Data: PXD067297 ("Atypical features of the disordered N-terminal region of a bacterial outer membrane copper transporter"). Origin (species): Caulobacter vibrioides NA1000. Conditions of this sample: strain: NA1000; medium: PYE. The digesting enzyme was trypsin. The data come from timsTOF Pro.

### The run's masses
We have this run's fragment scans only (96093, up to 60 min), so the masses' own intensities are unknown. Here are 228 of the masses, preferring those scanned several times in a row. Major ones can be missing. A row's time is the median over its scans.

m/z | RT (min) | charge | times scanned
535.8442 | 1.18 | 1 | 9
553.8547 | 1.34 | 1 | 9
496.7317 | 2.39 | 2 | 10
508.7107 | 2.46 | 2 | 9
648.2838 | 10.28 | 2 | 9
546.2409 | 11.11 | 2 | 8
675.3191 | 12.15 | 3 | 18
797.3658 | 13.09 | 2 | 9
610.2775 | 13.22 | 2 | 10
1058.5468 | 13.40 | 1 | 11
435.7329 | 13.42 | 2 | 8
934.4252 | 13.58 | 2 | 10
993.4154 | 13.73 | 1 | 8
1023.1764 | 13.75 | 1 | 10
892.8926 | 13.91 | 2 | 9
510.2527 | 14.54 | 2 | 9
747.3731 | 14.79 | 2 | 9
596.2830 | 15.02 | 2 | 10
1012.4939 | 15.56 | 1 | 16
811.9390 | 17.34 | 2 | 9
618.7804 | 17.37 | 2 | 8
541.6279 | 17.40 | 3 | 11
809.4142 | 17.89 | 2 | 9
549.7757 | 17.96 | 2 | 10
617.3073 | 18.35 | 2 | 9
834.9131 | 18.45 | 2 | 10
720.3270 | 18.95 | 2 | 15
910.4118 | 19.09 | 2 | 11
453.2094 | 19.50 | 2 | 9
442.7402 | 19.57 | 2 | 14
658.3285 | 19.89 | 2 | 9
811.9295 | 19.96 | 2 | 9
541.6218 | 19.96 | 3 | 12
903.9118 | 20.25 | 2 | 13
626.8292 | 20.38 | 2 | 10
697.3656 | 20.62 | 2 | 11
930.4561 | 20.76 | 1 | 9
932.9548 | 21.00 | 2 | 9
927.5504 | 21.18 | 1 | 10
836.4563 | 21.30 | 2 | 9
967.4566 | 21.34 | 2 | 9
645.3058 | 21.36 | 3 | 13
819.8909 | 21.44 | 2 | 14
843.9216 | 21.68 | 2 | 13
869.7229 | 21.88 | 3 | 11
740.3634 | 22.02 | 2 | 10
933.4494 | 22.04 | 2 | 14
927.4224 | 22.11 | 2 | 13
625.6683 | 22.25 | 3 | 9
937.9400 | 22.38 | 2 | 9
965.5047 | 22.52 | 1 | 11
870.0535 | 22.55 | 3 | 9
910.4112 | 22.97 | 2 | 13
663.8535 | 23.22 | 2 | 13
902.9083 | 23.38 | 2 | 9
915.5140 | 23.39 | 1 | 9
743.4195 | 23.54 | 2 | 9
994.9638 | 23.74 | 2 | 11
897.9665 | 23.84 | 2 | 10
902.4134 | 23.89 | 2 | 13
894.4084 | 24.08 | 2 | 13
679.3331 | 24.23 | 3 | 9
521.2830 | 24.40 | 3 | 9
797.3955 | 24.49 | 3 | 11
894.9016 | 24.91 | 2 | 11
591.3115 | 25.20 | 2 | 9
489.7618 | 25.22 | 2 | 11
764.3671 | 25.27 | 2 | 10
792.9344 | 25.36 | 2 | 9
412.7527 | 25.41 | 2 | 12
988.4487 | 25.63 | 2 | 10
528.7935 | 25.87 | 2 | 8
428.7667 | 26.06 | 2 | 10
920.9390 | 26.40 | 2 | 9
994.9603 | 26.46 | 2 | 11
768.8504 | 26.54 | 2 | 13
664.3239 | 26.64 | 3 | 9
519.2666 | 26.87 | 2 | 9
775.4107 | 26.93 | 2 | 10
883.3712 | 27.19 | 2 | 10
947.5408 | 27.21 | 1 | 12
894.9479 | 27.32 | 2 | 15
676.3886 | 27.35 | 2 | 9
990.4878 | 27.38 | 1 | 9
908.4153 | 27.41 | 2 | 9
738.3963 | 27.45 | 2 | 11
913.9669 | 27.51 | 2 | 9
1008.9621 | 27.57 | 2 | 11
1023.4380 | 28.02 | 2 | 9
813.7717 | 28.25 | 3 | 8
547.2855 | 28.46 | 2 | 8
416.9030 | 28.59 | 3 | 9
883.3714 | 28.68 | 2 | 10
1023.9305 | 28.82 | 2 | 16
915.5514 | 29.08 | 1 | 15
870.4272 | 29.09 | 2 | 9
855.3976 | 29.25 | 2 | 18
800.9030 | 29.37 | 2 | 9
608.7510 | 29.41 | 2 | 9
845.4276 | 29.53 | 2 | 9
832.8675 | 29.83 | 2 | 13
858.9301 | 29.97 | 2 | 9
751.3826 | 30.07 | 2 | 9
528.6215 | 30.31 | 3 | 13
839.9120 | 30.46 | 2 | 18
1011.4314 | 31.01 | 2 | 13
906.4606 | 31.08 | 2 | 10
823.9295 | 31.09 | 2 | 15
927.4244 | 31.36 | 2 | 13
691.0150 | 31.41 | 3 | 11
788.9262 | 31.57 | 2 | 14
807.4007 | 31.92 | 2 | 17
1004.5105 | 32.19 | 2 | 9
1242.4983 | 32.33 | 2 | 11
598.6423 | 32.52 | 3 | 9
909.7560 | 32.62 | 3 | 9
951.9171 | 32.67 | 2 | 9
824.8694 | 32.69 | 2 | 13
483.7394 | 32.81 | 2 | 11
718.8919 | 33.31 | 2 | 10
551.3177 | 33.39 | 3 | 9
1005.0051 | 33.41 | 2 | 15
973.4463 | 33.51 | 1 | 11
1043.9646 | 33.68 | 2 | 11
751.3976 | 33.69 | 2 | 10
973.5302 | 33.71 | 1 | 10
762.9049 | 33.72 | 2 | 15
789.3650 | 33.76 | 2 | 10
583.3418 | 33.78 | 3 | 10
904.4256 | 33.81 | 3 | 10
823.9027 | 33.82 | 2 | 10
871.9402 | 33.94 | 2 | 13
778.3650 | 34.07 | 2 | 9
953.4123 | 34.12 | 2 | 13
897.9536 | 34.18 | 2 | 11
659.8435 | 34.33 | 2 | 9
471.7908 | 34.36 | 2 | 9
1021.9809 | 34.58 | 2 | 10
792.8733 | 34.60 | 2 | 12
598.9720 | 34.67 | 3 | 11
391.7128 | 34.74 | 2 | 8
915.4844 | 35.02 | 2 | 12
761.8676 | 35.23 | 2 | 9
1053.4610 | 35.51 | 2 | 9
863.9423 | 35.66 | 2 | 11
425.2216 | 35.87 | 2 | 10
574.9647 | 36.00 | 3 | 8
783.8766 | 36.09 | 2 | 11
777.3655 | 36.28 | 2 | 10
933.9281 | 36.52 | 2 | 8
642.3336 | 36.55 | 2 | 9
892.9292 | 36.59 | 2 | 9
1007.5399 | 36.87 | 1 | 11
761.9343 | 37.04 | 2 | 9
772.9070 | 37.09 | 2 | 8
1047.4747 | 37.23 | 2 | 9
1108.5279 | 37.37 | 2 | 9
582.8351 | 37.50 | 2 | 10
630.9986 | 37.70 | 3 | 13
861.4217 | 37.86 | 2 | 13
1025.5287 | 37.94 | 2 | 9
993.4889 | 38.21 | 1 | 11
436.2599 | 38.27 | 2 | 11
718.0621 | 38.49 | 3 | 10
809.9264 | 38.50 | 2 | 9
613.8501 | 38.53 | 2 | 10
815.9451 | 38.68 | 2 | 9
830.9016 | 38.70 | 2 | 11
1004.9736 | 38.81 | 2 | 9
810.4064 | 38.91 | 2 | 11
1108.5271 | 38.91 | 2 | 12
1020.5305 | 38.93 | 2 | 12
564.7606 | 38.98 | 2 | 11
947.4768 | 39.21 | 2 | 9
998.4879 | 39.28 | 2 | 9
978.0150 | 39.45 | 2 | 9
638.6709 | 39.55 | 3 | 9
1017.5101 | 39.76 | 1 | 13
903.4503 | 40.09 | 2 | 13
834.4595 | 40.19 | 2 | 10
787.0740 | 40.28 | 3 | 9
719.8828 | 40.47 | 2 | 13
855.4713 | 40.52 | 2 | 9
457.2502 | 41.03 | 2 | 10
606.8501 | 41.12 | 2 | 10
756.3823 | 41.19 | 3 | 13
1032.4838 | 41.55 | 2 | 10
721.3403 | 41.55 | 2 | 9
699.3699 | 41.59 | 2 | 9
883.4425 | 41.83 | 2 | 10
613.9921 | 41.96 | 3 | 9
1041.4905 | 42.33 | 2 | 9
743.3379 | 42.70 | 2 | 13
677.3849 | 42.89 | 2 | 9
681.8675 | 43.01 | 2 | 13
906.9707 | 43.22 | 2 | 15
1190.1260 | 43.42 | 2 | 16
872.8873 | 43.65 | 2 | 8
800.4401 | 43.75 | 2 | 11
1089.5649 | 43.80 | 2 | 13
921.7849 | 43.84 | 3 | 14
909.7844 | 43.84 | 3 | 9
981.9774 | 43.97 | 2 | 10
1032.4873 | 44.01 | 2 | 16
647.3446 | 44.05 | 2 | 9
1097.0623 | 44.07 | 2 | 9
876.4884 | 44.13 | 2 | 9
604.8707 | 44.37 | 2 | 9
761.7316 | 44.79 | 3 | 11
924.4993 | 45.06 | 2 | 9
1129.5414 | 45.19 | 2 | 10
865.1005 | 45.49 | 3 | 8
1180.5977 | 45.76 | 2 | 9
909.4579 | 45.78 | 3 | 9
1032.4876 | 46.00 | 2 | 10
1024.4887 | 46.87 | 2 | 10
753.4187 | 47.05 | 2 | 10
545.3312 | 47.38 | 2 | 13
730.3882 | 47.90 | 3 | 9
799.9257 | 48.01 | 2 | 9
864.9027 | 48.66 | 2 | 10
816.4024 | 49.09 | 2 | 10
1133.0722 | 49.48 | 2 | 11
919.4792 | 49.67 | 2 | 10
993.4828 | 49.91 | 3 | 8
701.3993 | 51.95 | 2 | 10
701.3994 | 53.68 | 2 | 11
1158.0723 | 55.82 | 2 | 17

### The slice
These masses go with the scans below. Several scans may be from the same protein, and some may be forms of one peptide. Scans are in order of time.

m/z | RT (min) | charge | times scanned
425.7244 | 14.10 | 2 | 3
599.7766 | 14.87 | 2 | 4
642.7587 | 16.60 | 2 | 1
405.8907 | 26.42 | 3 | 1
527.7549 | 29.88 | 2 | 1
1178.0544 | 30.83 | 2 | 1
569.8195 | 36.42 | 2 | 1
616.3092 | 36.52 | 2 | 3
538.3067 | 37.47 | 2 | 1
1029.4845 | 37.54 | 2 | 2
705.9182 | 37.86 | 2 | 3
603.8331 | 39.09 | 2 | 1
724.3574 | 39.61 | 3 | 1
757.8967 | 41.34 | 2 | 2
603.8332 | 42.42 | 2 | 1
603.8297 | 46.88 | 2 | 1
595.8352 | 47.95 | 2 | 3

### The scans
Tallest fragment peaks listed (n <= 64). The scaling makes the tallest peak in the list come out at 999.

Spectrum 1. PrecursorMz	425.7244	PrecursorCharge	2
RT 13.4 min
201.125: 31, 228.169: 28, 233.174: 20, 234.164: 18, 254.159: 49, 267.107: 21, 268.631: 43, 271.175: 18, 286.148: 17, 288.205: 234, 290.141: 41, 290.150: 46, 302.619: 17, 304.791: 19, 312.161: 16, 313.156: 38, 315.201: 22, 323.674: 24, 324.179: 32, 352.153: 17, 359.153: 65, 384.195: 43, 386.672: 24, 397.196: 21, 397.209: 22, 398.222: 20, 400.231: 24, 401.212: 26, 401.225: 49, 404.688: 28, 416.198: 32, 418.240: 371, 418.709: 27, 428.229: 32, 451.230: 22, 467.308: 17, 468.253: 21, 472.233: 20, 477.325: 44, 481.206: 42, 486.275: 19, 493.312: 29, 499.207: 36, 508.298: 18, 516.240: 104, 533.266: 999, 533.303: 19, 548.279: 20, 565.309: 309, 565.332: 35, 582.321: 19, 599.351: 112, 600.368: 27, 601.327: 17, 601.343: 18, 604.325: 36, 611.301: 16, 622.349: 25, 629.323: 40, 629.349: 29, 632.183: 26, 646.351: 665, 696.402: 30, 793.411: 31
Best match: GFIDKDR (near certain)
Source protein: DUF3606 domain-containing protein (CCNA_00428, A0A0H3C5V9)
Peak identities: y4 533.27, y5 646.35, y3 418.24, y4-NH3 516.24, internal DKD 359.15, y2 290.15, y5-NH3 629.32, y6 793.41, y3-NH3 401.21, y5 2+ 323.67, y3-H2O 400.23, y6 2+ 397.21

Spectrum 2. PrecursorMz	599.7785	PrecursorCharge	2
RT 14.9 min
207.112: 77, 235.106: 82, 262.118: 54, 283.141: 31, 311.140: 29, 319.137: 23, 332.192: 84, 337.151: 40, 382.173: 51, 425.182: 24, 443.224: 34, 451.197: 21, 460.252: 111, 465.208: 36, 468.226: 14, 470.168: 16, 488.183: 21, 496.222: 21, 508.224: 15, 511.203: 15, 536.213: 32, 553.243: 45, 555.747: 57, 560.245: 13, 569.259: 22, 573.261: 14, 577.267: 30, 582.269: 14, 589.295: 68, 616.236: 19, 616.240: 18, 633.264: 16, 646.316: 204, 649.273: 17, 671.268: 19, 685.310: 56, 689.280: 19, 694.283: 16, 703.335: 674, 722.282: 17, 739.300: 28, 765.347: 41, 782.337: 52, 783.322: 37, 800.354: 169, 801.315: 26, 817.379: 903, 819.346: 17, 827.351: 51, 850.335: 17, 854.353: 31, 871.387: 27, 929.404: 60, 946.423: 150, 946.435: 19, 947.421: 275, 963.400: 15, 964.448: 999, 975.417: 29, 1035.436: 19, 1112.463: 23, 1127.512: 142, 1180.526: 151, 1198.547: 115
Best match: AYFNGGEQGQK (near certain)
Source protein: Short-chain alcohol dehydrogenase (CCNA_02178, A0A0H3C9R0)
Peak identities: y9 964.45, y8 817.38, y7 703.34, y9-NH3 947.42, y6 646.32, y8-NH3 800.35, y10 1127.51, parent 1198.55, y4 460.25, y3 332.19, b2 235.11, a2 207.11, y5 589.30, y10-NH3 2+ 555.75, internal FN 262.12, b3 382.17, b5 553.24, y4-NH3 443.22, b5-NH3 536.21, internal YF 311.14, b7 739.30, internal YFN 425.18, internal FNG 319.14, b4 496.22, y9-H2O 946.44, b7-NH3 722.28, b8-NH3 850.34, a4 468.23

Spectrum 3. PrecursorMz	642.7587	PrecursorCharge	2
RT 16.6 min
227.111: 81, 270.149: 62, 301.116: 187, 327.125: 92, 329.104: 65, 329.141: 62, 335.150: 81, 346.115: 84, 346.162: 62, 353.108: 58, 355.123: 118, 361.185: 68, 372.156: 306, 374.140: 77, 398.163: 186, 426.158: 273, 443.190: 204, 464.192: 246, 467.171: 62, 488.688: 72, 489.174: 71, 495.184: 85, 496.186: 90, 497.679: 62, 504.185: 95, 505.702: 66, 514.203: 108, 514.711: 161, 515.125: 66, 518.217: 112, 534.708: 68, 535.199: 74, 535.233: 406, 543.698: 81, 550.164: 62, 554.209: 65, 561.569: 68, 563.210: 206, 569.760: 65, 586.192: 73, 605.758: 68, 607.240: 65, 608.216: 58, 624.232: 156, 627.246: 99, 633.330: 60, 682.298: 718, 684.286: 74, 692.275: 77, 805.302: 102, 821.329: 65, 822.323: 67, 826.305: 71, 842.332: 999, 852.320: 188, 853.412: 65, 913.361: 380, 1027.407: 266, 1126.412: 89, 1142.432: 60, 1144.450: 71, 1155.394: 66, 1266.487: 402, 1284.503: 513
Best match: AADNAC[+57.0215]FAEC[+57.0215]R (near certain)
Source protein: Glycosyltransferase (CCNA_01066, A0A0H3C6E6)
Peak identities: y6 842.33, y5 682.30, parent 1284.50, y4 535.23, y7 913.36, b4 372.16, b5-NH3 426.16, y8 1027.41, y3 464.19, y9-NH3 2+ 563.21, b5 443.19, internal ADN 301.12, b4-NH3 355.12, y8 2+ 514.20, y2 335.15, b6-NH3 586.19, y8-NH3 2+ 505.70, y10 2+ 607.24, b8 821.33, y9 1142.43

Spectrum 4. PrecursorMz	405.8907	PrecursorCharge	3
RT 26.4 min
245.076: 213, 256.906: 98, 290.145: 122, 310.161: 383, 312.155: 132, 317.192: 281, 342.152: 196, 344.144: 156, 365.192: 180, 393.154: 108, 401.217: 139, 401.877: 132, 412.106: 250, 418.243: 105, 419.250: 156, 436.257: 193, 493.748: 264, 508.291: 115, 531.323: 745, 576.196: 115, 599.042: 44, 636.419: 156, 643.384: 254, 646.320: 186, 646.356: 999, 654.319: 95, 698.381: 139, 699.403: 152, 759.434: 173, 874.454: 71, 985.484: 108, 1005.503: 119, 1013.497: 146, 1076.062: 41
Best match: LVEDLDLKDR (near certain)
Source protein: Glycosyltransferase (CCNA_01066, A0A0H3C6E6)
Peak identities: y5 646.36, y4 531.32, y8-NH3 2+ 493.75, internal ED 245.08, y6 759.43, internal VED 344.14, y3-NH3 401.22, y2 290.15, y8-H2O 985.48, y3 418.24, y7 874.45

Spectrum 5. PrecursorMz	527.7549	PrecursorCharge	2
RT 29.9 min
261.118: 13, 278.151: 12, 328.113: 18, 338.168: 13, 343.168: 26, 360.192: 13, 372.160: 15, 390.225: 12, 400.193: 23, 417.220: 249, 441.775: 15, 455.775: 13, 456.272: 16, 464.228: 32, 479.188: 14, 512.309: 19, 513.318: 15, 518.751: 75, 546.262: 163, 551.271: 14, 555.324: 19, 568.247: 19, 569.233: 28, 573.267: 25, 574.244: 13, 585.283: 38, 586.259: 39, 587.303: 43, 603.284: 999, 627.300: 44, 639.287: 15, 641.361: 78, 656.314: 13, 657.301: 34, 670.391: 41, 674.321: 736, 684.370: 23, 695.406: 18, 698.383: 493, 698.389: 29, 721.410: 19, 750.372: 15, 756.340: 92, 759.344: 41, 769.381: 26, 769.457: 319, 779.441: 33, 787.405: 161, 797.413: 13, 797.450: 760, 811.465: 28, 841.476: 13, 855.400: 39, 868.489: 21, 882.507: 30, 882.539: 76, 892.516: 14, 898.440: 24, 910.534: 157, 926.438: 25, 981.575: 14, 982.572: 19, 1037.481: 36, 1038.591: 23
Best match: QAVEYWMK (very likely)
Source protein: DUF3606 domain-containing protein (CCNA_00428, A0A0H3C5V9)
Peak identities: y5 756.34, parent-H2O 2+ 518.75, b6-H2O 759.34, y6 855.40, y3 464.23, b5-H2O 573.27, y7 926.44, b5-NH3 574.24, y2 278.15
Looks chimeric with: LRELEGVLAGEGQGR (3+, m/z 528.62): y4 417.22, y5 546.26, y6 603.28, b5 641.36, y7 674.32, b6 698.38, y8 787.41, b7 797.45, b8 910.53, b10 1038.59

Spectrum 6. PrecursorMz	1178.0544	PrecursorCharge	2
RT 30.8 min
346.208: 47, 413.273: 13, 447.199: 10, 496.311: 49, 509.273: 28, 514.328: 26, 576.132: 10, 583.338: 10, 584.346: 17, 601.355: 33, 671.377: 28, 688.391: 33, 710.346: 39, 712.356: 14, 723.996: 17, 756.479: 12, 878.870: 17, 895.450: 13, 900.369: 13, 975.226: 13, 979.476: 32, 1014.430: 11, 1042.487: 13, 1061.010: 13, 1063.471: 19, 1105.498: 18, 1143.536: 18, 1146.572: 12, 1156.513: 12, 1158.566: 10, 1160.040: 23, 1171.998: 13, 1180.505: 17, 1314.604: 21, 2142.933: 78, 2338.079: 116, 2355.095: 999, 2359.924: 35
Best match: IVVTTSSSGM[+15.9949]YGNFGQSNYGAAK (very likely)
Source protein: Short-chain alcohol dehydrogenase (CCNA_02178, A0A0H3C9R0)
Peak identities: parent 2355.10, y21 2142.93, b5-H2O 496.31, y4 346.21, y7 710.35, b6 601.36, b7 688.39, b10 979.48, y5 509.27, b5 514.33, y21-NH3 2+ 1063.47, b4 413.27, y10 1042.49, internal NFGQ 447.20, b6-H2O 583.34

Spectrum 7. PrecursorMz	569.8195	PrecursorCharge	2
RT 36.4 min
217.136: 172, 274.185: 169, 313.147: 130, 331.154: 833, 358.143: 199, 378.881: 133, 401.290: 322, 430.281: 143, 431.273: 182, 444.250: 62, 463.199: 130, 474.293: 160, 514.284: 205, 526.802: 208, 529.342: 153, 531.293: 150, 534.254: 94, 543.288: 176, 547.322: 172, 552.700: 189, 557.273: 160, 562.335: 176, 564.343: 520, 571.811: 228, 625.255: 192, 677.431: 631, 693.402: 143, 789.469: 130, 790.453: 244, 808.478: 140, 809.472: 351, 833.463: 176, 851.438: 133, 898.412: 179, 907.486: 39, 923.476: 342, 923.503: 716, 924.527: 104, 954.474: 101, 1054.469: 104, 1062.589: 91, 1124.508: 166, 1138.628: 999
Best match: SKDMLYLLR (near certain)
Source protein: DUF3088 domain-containing protein (CCNA_00344, A0A0H3C5N4)
Peak identities: parent 1138.63, y7 923.50, y5 677.43, y4 564.34, y3 401.29, y4-NH3 547.32, b5-H2O 557.27, y6 808.48, b7 851.44, b3-H2O 313.15

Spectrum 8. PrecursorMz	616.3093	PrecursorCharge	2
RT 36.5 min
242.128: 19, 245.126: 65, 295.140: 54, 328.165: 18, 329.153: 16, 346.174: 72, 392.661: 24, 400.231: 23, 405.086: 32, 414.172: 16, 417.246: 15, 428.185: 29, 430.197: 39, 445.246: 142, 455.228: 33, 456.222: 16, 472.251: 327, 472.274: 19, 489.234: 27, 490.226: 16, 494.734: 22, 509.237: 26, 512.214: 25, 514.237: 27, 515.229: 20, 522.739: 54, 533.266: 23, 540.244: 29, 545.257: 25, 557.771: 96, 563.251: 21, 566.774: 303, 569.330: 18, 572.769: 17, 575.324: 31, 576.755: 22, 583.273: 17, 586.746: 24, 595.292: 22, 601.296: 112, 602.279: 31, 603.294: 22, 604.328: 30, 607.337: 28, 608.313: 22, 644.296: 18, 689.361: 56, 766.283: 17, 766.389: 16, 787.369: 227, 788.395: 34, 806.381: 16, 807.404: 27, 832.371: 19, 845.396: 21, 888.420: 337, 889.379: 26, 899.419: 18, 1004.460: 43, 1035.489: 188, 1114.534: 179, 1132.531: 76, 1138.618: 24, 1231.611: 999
Best match: VPFTWEPAER (near certain)
Source protein: Glycosyltransferase (CCNA_01066, A0A0H3C6E6)
Peak identities: parent 1231.61, y7 888.42, y4 472.25, y9 2+ 566.77, y6 787.37, y8 1035.49, y9-H2O 1114.53, b4 445.25, y5 601.30, y9-H2O 2+ 557.77, y9 1132.53, internal PFT 346.17, internal PF 245.13, y4-NH3 455.23, y8-H2O 2+ 509.24, internal PFT-H2O 328.17

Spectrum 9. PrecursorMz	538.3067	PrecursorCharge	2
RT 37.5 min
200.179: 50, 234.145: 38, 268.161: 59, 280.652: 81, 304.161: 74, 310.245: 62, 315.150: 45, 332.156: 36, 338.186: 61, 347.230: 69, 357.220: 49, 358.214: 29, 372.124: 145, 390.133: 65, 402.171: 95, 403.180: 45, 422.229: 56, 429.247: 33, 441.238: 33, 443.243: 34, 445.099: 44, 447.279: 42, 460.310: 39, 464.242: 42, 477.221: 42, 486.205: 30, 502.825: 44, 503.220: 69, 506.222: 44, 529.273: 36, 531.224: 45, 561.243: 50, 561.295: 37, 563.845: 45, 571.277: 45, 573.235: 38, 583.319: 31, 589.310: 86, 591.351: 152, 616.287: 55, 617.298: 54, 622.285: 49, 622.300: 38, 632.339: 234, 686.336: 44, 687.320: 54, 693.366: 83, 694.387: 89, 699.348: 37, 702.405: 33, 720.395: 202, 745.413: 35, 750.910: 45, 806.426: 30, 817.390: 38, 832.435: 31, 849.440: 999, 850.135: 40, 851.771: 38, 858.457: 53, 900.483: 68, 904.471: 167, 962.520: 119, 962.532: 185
Best match: LIEEMLISK (near certain)
Source protein: Glycosyltransferase (CCNA_01066, A0A0H3C6E6)
Peak identities: y7 849.44, y6 720.40, y5 591.35, internal EEM-H2O 372.12, y8 962.52, y3 347.23, internal IEEM 503.22, internal EEM 390.13, y4 460.31, y2 234.15, internal MLI 358.21

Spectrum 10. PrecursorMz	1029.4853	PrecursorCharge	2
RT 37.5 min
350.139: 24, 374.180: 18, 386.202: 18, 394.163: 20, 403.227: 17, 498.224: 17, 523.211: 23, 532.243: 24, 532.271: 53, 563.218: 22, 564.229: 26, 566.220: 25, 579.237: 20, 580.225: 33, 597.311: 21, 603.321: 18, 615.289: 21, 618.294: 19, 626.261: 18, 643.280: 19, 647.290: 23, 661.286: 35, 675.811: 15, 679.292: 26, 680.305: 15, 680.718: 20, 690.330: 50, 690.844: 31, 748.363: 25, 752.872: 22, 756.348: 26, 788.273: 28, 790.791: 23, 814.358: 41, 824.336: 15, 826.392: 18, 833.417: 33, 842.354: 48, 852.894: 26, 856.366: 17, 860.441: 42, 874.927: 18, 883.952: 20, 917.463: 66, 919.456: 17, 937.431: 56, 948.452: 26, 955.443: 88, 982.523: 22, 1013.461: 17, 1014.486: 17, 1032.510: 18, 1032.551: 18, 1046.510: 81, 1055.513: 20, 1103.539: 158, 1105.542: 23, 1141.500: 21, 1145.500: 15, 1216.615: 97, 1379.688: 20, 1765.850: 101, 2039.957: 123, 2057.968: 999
Best match: YETEGVYLGEGGLSAEEVR (near certain)
Source protein: Short-chain alcohol dehydrogenase (CCNA_02178, A0A0H3C9R0)
Peak identities: parent 2057.97, y11 1103.54, y17 1765.85, y12 1216.62, b8 955.44, y10 1046.51, y9 917.46, b8-H2O 937.43, y4 532.27, y6 690.33, b7 842.35, y8 860.44, a7 814.36, b6-H2O 661.29, b5 580.23, b6 679.29, b4 523.21, b10 1141.50, b3 394.16, y13 1379.69, y3-NH3 386.20, y17-NH3 2+ 874.93, y5 603.32, y3 403.23, b7-H2O 824.34

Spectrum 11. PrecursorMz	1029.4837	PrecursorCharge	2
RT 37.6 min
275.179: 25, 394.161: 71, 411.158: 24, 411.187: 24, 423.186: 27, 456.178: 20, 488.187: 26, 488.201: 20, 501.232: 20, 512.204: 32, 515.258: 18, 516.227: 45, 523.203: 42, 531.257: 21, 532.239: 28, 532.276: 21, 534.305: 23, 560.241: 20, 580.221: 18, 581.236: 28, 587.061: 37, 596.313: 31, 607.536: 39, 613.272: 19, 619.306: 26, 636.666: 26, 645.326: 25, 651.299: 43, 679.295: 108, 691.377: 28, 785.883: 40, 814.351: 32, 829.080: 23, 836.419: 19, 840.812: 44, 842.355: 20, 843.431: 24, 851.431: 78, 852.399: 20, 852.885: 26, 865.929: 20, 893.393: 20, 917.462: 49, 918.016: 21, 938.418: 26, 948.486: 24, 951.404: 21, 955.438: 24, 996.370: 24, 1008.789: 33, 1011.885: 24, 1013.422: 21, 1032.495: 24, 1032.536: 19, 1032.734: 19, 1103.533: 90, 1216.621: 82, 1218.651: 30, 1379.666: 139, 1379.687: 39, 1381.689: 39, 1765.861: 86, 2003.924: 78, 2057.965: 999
The same precursor as scan 10 and at about the same time. Recurring here: that scan's b7, b8, y4, y9, y11, y12, y13 and y17.
Best match: YETEGVYLGEGGLSAEEVR (near certain)
Source protein: Short-chain alcohol dehydrogenase (CCNA_02178, A0A0H3C9R0)
Peak identities: parent 2057.97, b6 679.30, y11 1103.53, y17 1765.86, y12 1216.62, b3 394.16, y9 917.46, a6 651.30, b4 523.20, y13 1379.69, b8 955.44, y8-NH3 843.43, y4 532.28, b7 842.36, b5 580.22

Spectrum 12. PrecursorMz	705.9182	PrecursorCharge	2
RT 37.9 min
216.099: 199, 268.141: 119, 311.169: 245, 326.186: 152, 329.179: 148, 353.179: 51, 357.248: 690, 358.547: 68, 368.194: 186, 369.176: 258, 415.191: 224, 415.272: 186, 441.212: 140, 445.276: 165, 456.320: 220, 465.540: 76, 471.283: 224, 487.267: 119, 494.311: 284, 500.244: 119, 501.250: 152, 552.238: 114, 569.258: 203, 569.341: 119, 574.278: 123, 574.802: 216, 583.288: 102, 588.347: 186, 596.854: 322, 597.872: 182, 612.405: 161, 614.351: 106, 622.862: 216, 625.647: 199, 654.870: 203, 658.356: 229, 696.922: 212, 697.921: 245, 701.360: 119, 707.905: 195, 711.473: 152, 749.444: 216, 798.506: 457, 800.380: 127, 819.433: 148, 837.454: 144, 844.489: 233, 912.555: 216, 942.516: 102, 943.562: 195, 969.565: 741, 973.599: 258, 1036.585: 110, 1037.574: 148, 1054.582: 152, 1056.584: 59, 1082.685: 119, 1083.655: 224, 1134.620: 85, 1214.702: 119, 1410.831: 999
Best match: LSQIGNSVGVVLPK (near certain)
Source protein: SpoVT-AbrB family transcription factor, phd antitoxin (phd, A0A0H3CF14)
Peak identities: parent 1410.83, y10 969.57, y3 357.25, y8 798.51, y12-H2O 2+ 596.85, b3-H2O 311.17, y4 456.32, y9 912.56, y6 612.41, y7 711.47, b11 1054.58, b3 329.18, b11-H2O 1036.59

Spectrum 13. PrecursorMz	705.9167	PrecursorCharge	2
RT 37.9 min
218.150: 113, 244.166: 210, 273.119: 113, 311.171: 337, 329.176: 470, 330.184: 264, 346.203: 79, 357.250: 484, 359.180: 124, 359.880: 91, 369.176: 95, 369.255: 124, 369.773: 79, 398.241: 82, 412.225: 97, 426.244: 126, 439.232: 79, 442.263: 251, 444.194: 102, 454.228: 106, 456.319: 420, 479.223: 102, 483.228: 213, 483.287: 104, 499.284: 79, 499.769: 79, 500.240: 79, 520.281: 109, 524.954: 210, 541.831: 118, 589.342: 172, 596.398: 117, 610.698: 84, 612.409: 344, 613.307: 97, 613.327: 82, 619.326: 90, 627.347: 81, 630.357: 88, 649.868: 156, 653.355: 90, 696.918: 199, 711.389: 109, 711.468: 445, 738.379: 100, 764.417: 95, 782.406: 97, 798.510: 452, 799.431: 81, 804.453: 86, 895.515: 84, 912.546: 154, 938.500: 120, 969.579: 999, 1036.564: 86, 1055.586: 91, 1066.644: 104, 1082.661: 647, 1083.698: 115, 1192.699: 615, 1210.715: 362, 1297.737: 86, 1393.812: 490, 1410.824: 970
Same precursor as scan 12 and at about the same time. The peaks in common include scan 12's b3, y3, y4, y6, y7, y8, y9 and y10.
Best match: LSQIGNSVGVVLPK (near certain)
Source protein: SpoVT-AbrB family transcription factor, phd antitoxin (phd, A0A0H3CF14)
Peak identities: y10 969.58, parent 1410.82, y11 1082.66, y12-H2O 1192.70, y3 357.25, b3 329.18, y8 798.51, y7 711.47, y4 456.32, y12 1210.72, y6 612.41, b3-H2O 311.17, b4 442.26, y2 244.17, parent-H2O 2+ 696.92, y9 912.55, b10-NH3 938.50, y11 2+ 541.83, b8-NH3 782.41, b11-H2O 1036.56, y13 1297.74, y9-NH3 895.52, b6 613.33, b8 799.43, b5 499.28

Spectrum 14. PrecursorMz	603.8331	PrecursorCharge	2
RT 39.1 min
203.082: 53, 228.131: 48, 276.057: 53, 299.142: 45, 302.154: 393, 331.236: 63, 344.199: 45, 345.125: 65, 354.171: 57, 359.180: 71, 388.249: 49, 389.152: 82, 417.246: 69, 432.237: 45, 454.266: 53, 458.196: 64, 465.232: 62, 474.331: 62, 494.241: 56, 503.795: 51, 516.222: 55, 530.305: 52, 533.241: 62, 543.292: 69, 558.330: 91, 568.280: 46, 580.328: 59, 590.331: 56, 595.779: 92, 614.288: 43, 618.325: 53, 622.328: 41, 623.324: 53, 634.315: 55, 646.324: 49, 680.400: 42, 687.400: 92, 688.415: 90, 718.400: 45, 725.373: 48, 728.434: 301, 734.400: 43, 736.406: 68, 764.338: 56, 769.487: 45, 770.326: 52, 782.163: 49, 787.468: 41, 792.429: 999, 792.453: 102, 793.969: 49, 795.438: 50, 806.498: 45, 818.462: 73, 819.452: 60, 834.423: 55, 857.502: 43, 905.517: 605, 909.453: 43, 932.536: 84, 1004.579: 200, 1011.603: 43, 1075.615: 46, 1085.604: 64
Best match: MAVLGLM[+15.9949]NTLK (near certain)
Source protein: Short-chain alcohol dehydrogenase (CCNA_02178, A0A0H3C9R0)
Peak identities: y7 792.43, y8 905.52, b3 302.15, y7-CH4SO 728.43, y9 1004.58, b2 203.08, y10 1075.62, y5 622.33

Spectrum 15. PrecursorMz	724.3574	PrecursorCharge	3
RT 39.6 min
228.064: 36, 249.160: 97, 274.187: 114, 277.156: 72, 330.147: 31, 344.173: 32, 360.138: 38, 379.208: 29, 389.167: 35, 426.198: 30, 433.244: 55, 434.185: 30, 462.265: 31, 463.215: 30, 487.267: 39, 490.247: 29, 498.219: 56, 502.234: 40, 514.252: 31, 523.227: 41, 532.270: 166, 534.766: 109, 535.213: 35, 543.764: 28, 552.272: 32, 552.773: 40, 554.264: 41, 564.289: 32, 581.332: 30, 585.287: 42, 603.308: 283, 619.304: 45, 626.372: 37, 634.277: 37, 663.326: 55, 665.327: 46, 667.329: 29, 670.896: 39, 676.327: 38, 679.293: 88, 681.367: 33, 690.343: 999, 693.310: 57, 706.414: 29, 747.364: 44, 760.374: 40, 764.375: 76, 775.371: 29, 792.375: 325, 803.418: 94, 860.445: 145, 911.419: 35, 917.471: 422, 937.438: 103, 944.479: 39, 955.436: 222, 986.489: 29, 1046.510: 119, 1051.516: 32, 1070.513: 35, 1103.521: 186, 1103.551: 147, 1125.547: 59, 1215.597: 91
Against scan 10, the neutral mass is about 113.09 Da heavier. Recurring here: that scan's y4, y5, y6, y8, y9, y10 and y11. Moved by the same mass: that scan's b5 to 693.31 (b6 here), b6 to 792.38 (b7 here), b7 to 955.44 (b8 here).
Best match: IYETEGVYLGEGGLSAEEVR (near certain)
Source protein: Short-chain alcohol dehydrogenase (CCNA_02178, A0A0H3C9R0)
Peak identities: y6 690.34, y9 917.47, b7 792.38, y5 603.31, b8 955.44, y11 1103.52, y4 532.27, y8 860.45, y10 1046.51, y2 274.19, b8-H2O 937.44, a2 249.16, y7 803.42, b2 277.16, b10 1125.55, b6 693.31, internal GVYL 433.24, y11 2+ isotope 552.77, internal ETE 360.14, y11 2+ 552.27, y4-H2O 514.25, internal YLGE 463.22, y11-NH3 2+ 543.76

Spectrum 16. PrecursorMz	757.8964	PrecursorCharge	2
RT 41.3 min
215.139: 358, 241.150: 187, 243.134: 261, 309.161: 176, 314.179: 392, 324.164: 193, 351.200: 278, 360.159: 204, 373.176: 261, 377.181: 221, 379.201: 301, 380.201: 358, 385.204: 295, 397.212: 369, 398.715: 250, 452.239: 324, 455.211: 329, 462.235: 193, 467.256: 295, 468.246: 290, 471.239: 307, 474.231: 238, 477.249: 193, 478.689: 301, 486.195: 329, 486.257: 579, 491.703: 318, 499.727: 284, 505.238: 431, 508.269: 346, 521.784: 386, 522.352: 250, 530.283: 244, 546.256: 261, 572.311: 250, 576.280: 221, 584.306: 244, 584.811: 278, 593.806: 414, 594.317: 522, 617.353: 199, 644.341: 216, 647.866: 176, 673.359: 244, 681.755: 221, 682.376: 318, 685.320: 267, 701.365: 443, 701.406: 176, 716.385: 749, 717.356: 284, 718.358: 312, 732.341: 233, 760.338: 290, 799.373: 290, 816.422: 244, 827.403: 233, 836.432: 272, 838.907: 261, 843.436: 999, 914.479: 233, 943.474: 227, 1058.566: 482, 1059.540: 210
Best match: unassigned

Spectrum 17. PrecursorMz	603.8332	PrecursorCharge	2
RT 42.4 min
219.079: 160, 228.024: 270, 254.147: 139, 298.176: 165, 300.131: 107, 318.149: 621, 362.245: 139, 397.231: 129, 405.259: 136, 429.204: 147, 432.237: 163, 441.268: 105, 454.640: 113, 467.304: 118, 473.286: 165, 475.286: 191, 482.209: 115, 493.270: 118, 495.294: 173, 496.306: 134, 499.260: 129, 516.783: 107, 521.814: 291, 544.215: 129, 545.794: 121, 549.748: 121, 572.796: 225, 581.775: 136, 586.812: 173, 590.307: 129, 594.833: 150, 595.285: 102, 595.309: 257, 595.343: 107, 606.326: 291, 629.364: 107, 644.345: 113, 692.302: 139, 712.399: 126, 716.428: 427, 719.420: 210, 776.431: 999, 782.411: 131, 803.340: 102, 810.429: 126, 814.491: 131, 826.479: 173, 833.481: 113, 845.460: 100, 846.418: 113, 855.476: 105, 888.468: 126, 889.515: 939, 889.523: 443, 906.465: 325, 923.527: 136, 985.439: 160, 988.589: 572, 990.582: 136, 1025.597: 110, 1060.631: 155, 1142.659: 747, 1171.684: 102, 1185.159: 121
Best match: M[+15.9949]AVLGLMNTLK (near certain)
Source protein: Short-chain alcohol dehydrogenase (CCNA_02178, A0A0H3C9R0)
Peak identities: y7 776.43, y8 889.52, b3 318.15, y9 988.59, y5 606.33, y4 475.29, b2 219.08, b3-CH4SO 254.15, b8 846.42

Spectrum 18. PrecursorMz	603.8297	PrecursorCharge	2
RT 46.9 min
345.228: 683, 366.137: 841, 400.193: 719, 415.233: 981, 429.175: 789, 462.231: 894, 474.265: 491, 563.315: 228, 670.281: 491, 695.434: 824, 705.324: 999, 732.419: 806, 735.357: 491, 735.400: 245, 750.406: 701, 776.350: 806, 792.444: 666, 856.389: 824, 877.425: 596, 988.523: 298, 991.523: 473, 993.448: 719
Best match: MAVLGLM[+15.9949]NTLK (toss-up)
Source protein: Short-chain alcohol dehydrogenase (CCNA_02178, A0A0H3C9R0), if the peptide is right
Peak identities: b4 415.23, y7 792.44, y6 735.40

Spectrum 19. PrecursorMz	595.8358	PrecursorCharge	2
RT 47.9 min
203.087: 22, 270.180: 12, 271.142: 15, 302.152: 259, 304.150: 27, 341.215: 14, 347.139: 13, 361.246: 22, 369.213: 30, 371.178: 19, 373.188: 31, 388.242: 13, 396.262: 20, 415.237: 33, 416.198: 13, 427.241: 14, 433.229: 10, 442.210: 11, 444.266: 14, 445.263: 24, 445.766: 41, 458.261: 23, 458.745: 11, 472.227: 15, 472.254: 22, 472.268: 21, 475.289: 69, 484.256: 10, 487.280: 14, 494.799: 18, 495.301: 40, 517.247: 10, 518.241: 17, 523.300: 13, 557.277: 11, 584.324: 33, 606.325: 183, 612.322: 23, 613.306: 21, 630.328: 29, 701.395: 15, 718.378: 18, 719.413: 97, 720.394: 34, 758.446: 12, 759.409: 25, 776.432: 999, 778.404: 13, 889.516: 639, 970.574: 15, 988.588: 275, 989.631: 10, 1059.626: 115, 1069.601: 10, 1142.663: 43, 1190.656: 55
Against scan 14, this peptide measures about 15.99 Da lighter. The peaks in common include scan 14's b2 and b3. Shifted by that mass: that scan's y5 to 606.33, y7 to 776.43, y8 to 889.52, y9 to 988.59, y10 to 1059.63.
Best match: MAVLGLMNTLK (near certain)
Source protein: Short-chain alcohol dehydrogenase (CCNA_02178, A0A0H3C9R0)
Peak identities: y7 776.43, y8 889.52, y9 988.59, b3 302.15, y5 606.33, y10 1059.63, y6 719.41, y4 475.29, b4 415.24, y7-NH3 759.41, y8 2+ 445.26, y4-NH3 458.26, b2 203.09, y3 361.25, b5 472.25, y9 2+ 494.80, y9-H2O 970.57, y6-H2O 701.40, a5 444.27, internal MNT 347.14, internal GLMN 416.20, internal VLG 270.18

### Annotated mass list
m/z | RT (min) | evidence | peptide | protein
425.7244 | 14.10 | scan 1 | GFIDKDR | DUF3606 domain-containing protein (A0A0H3C5V9)
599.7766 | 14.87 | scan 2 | AYFNGGEQGQK | Short-chain alcohol dehydrogenase (A0A0H3C9R0)
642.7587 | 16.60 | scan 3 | AADNAC[+57.0215]FAEC[+57.0215]R | Glycosyltransferase (A0A0H3C6E6)
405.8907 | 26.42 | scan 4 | LVEDLDLKDR | Glycosyltransferase (A0A0H3C6E6)
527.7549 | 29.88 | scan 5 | QAVEYWMK | DUF3606 domain-containing protein (A0A0H3C5V9)
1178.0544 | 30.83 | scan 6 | IVVTTSSSGM[+15.9949]YGNFGQSNYGAAK | Short-chain alcohol dehydrogenase (A0A0H3C9R0)
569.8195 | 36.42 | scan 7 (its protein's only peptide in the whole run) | SKDMLYLLR | DUF3088 domain-containing protein (A0A0H3C5N4) (rests on one peptide)
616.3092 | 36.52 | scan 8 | VPFTWEPAER | Glycosyltransferase (A0A0H3C6E6)
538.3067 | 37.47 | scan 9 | LIEEMLISK | Glycosyltransferase (A0A0H3C6E6)
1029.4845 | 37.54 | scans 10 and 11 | YETEGVYLGEGGLSAEEVR | Short-chain alcohol dehydrogenase (A0A0H3C9R0)
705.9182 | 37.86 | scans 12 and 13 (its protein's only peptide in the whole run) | LSQIGNSVGVVLPK | phd (rests on one peptide)
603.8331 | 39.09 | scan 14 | MAVLGLM[+15.9949]NTLK | Short-chain alcohol dehydrogenase (A0A0H3C9R0)
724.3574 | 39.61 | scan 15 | IYETEGVYLGEGGLSAEEVR | Short-chain alcohol dehydrogenase (A0A0H3C9R0)
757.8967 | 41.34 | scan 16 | unknown | -
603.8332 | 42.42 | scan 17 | M[+15.9949]AVLGLMNTLK | Short-chain alcohol dehydrogenase (A0A0H3C9R0)
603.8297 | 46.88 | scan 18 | MAVLGLM[+15.9949]NTLK (uncertain) | Short-chain alcohol dehydrogenase (A0A0H3C9R0), if the peptide is right
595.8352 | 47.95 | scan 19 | MAVLGLMNTLK | Short-chain alcohol dehydrogenase (A0A0H3C9R0)

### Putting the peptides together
- Scans 1 and 5: 2 peptides of DUF3606 domain-containing protein (CCNA_00428, A0A0H3C5V9). These scans cover residues 9-15 and 22-29 of its 60 residues.
- Scans 2, 6, 10, 11, 14, 15, 17 and 19: 5 peptides of Short-chain alcohol dehydrogenase (CCNA_02178, A0A0H3C9R0). These scans cover residues 148-181, 250-269 and 283-293 of its 301 residues. Scan 18 may belong here too.
- Scans 3, 4, 8 and 9: 4 peptides of Glycosyltransferase (CCNA_01066, A0A0H3C6E6). These scans cover residues 41-59, 121-131 and 220-229 of its 345 residues.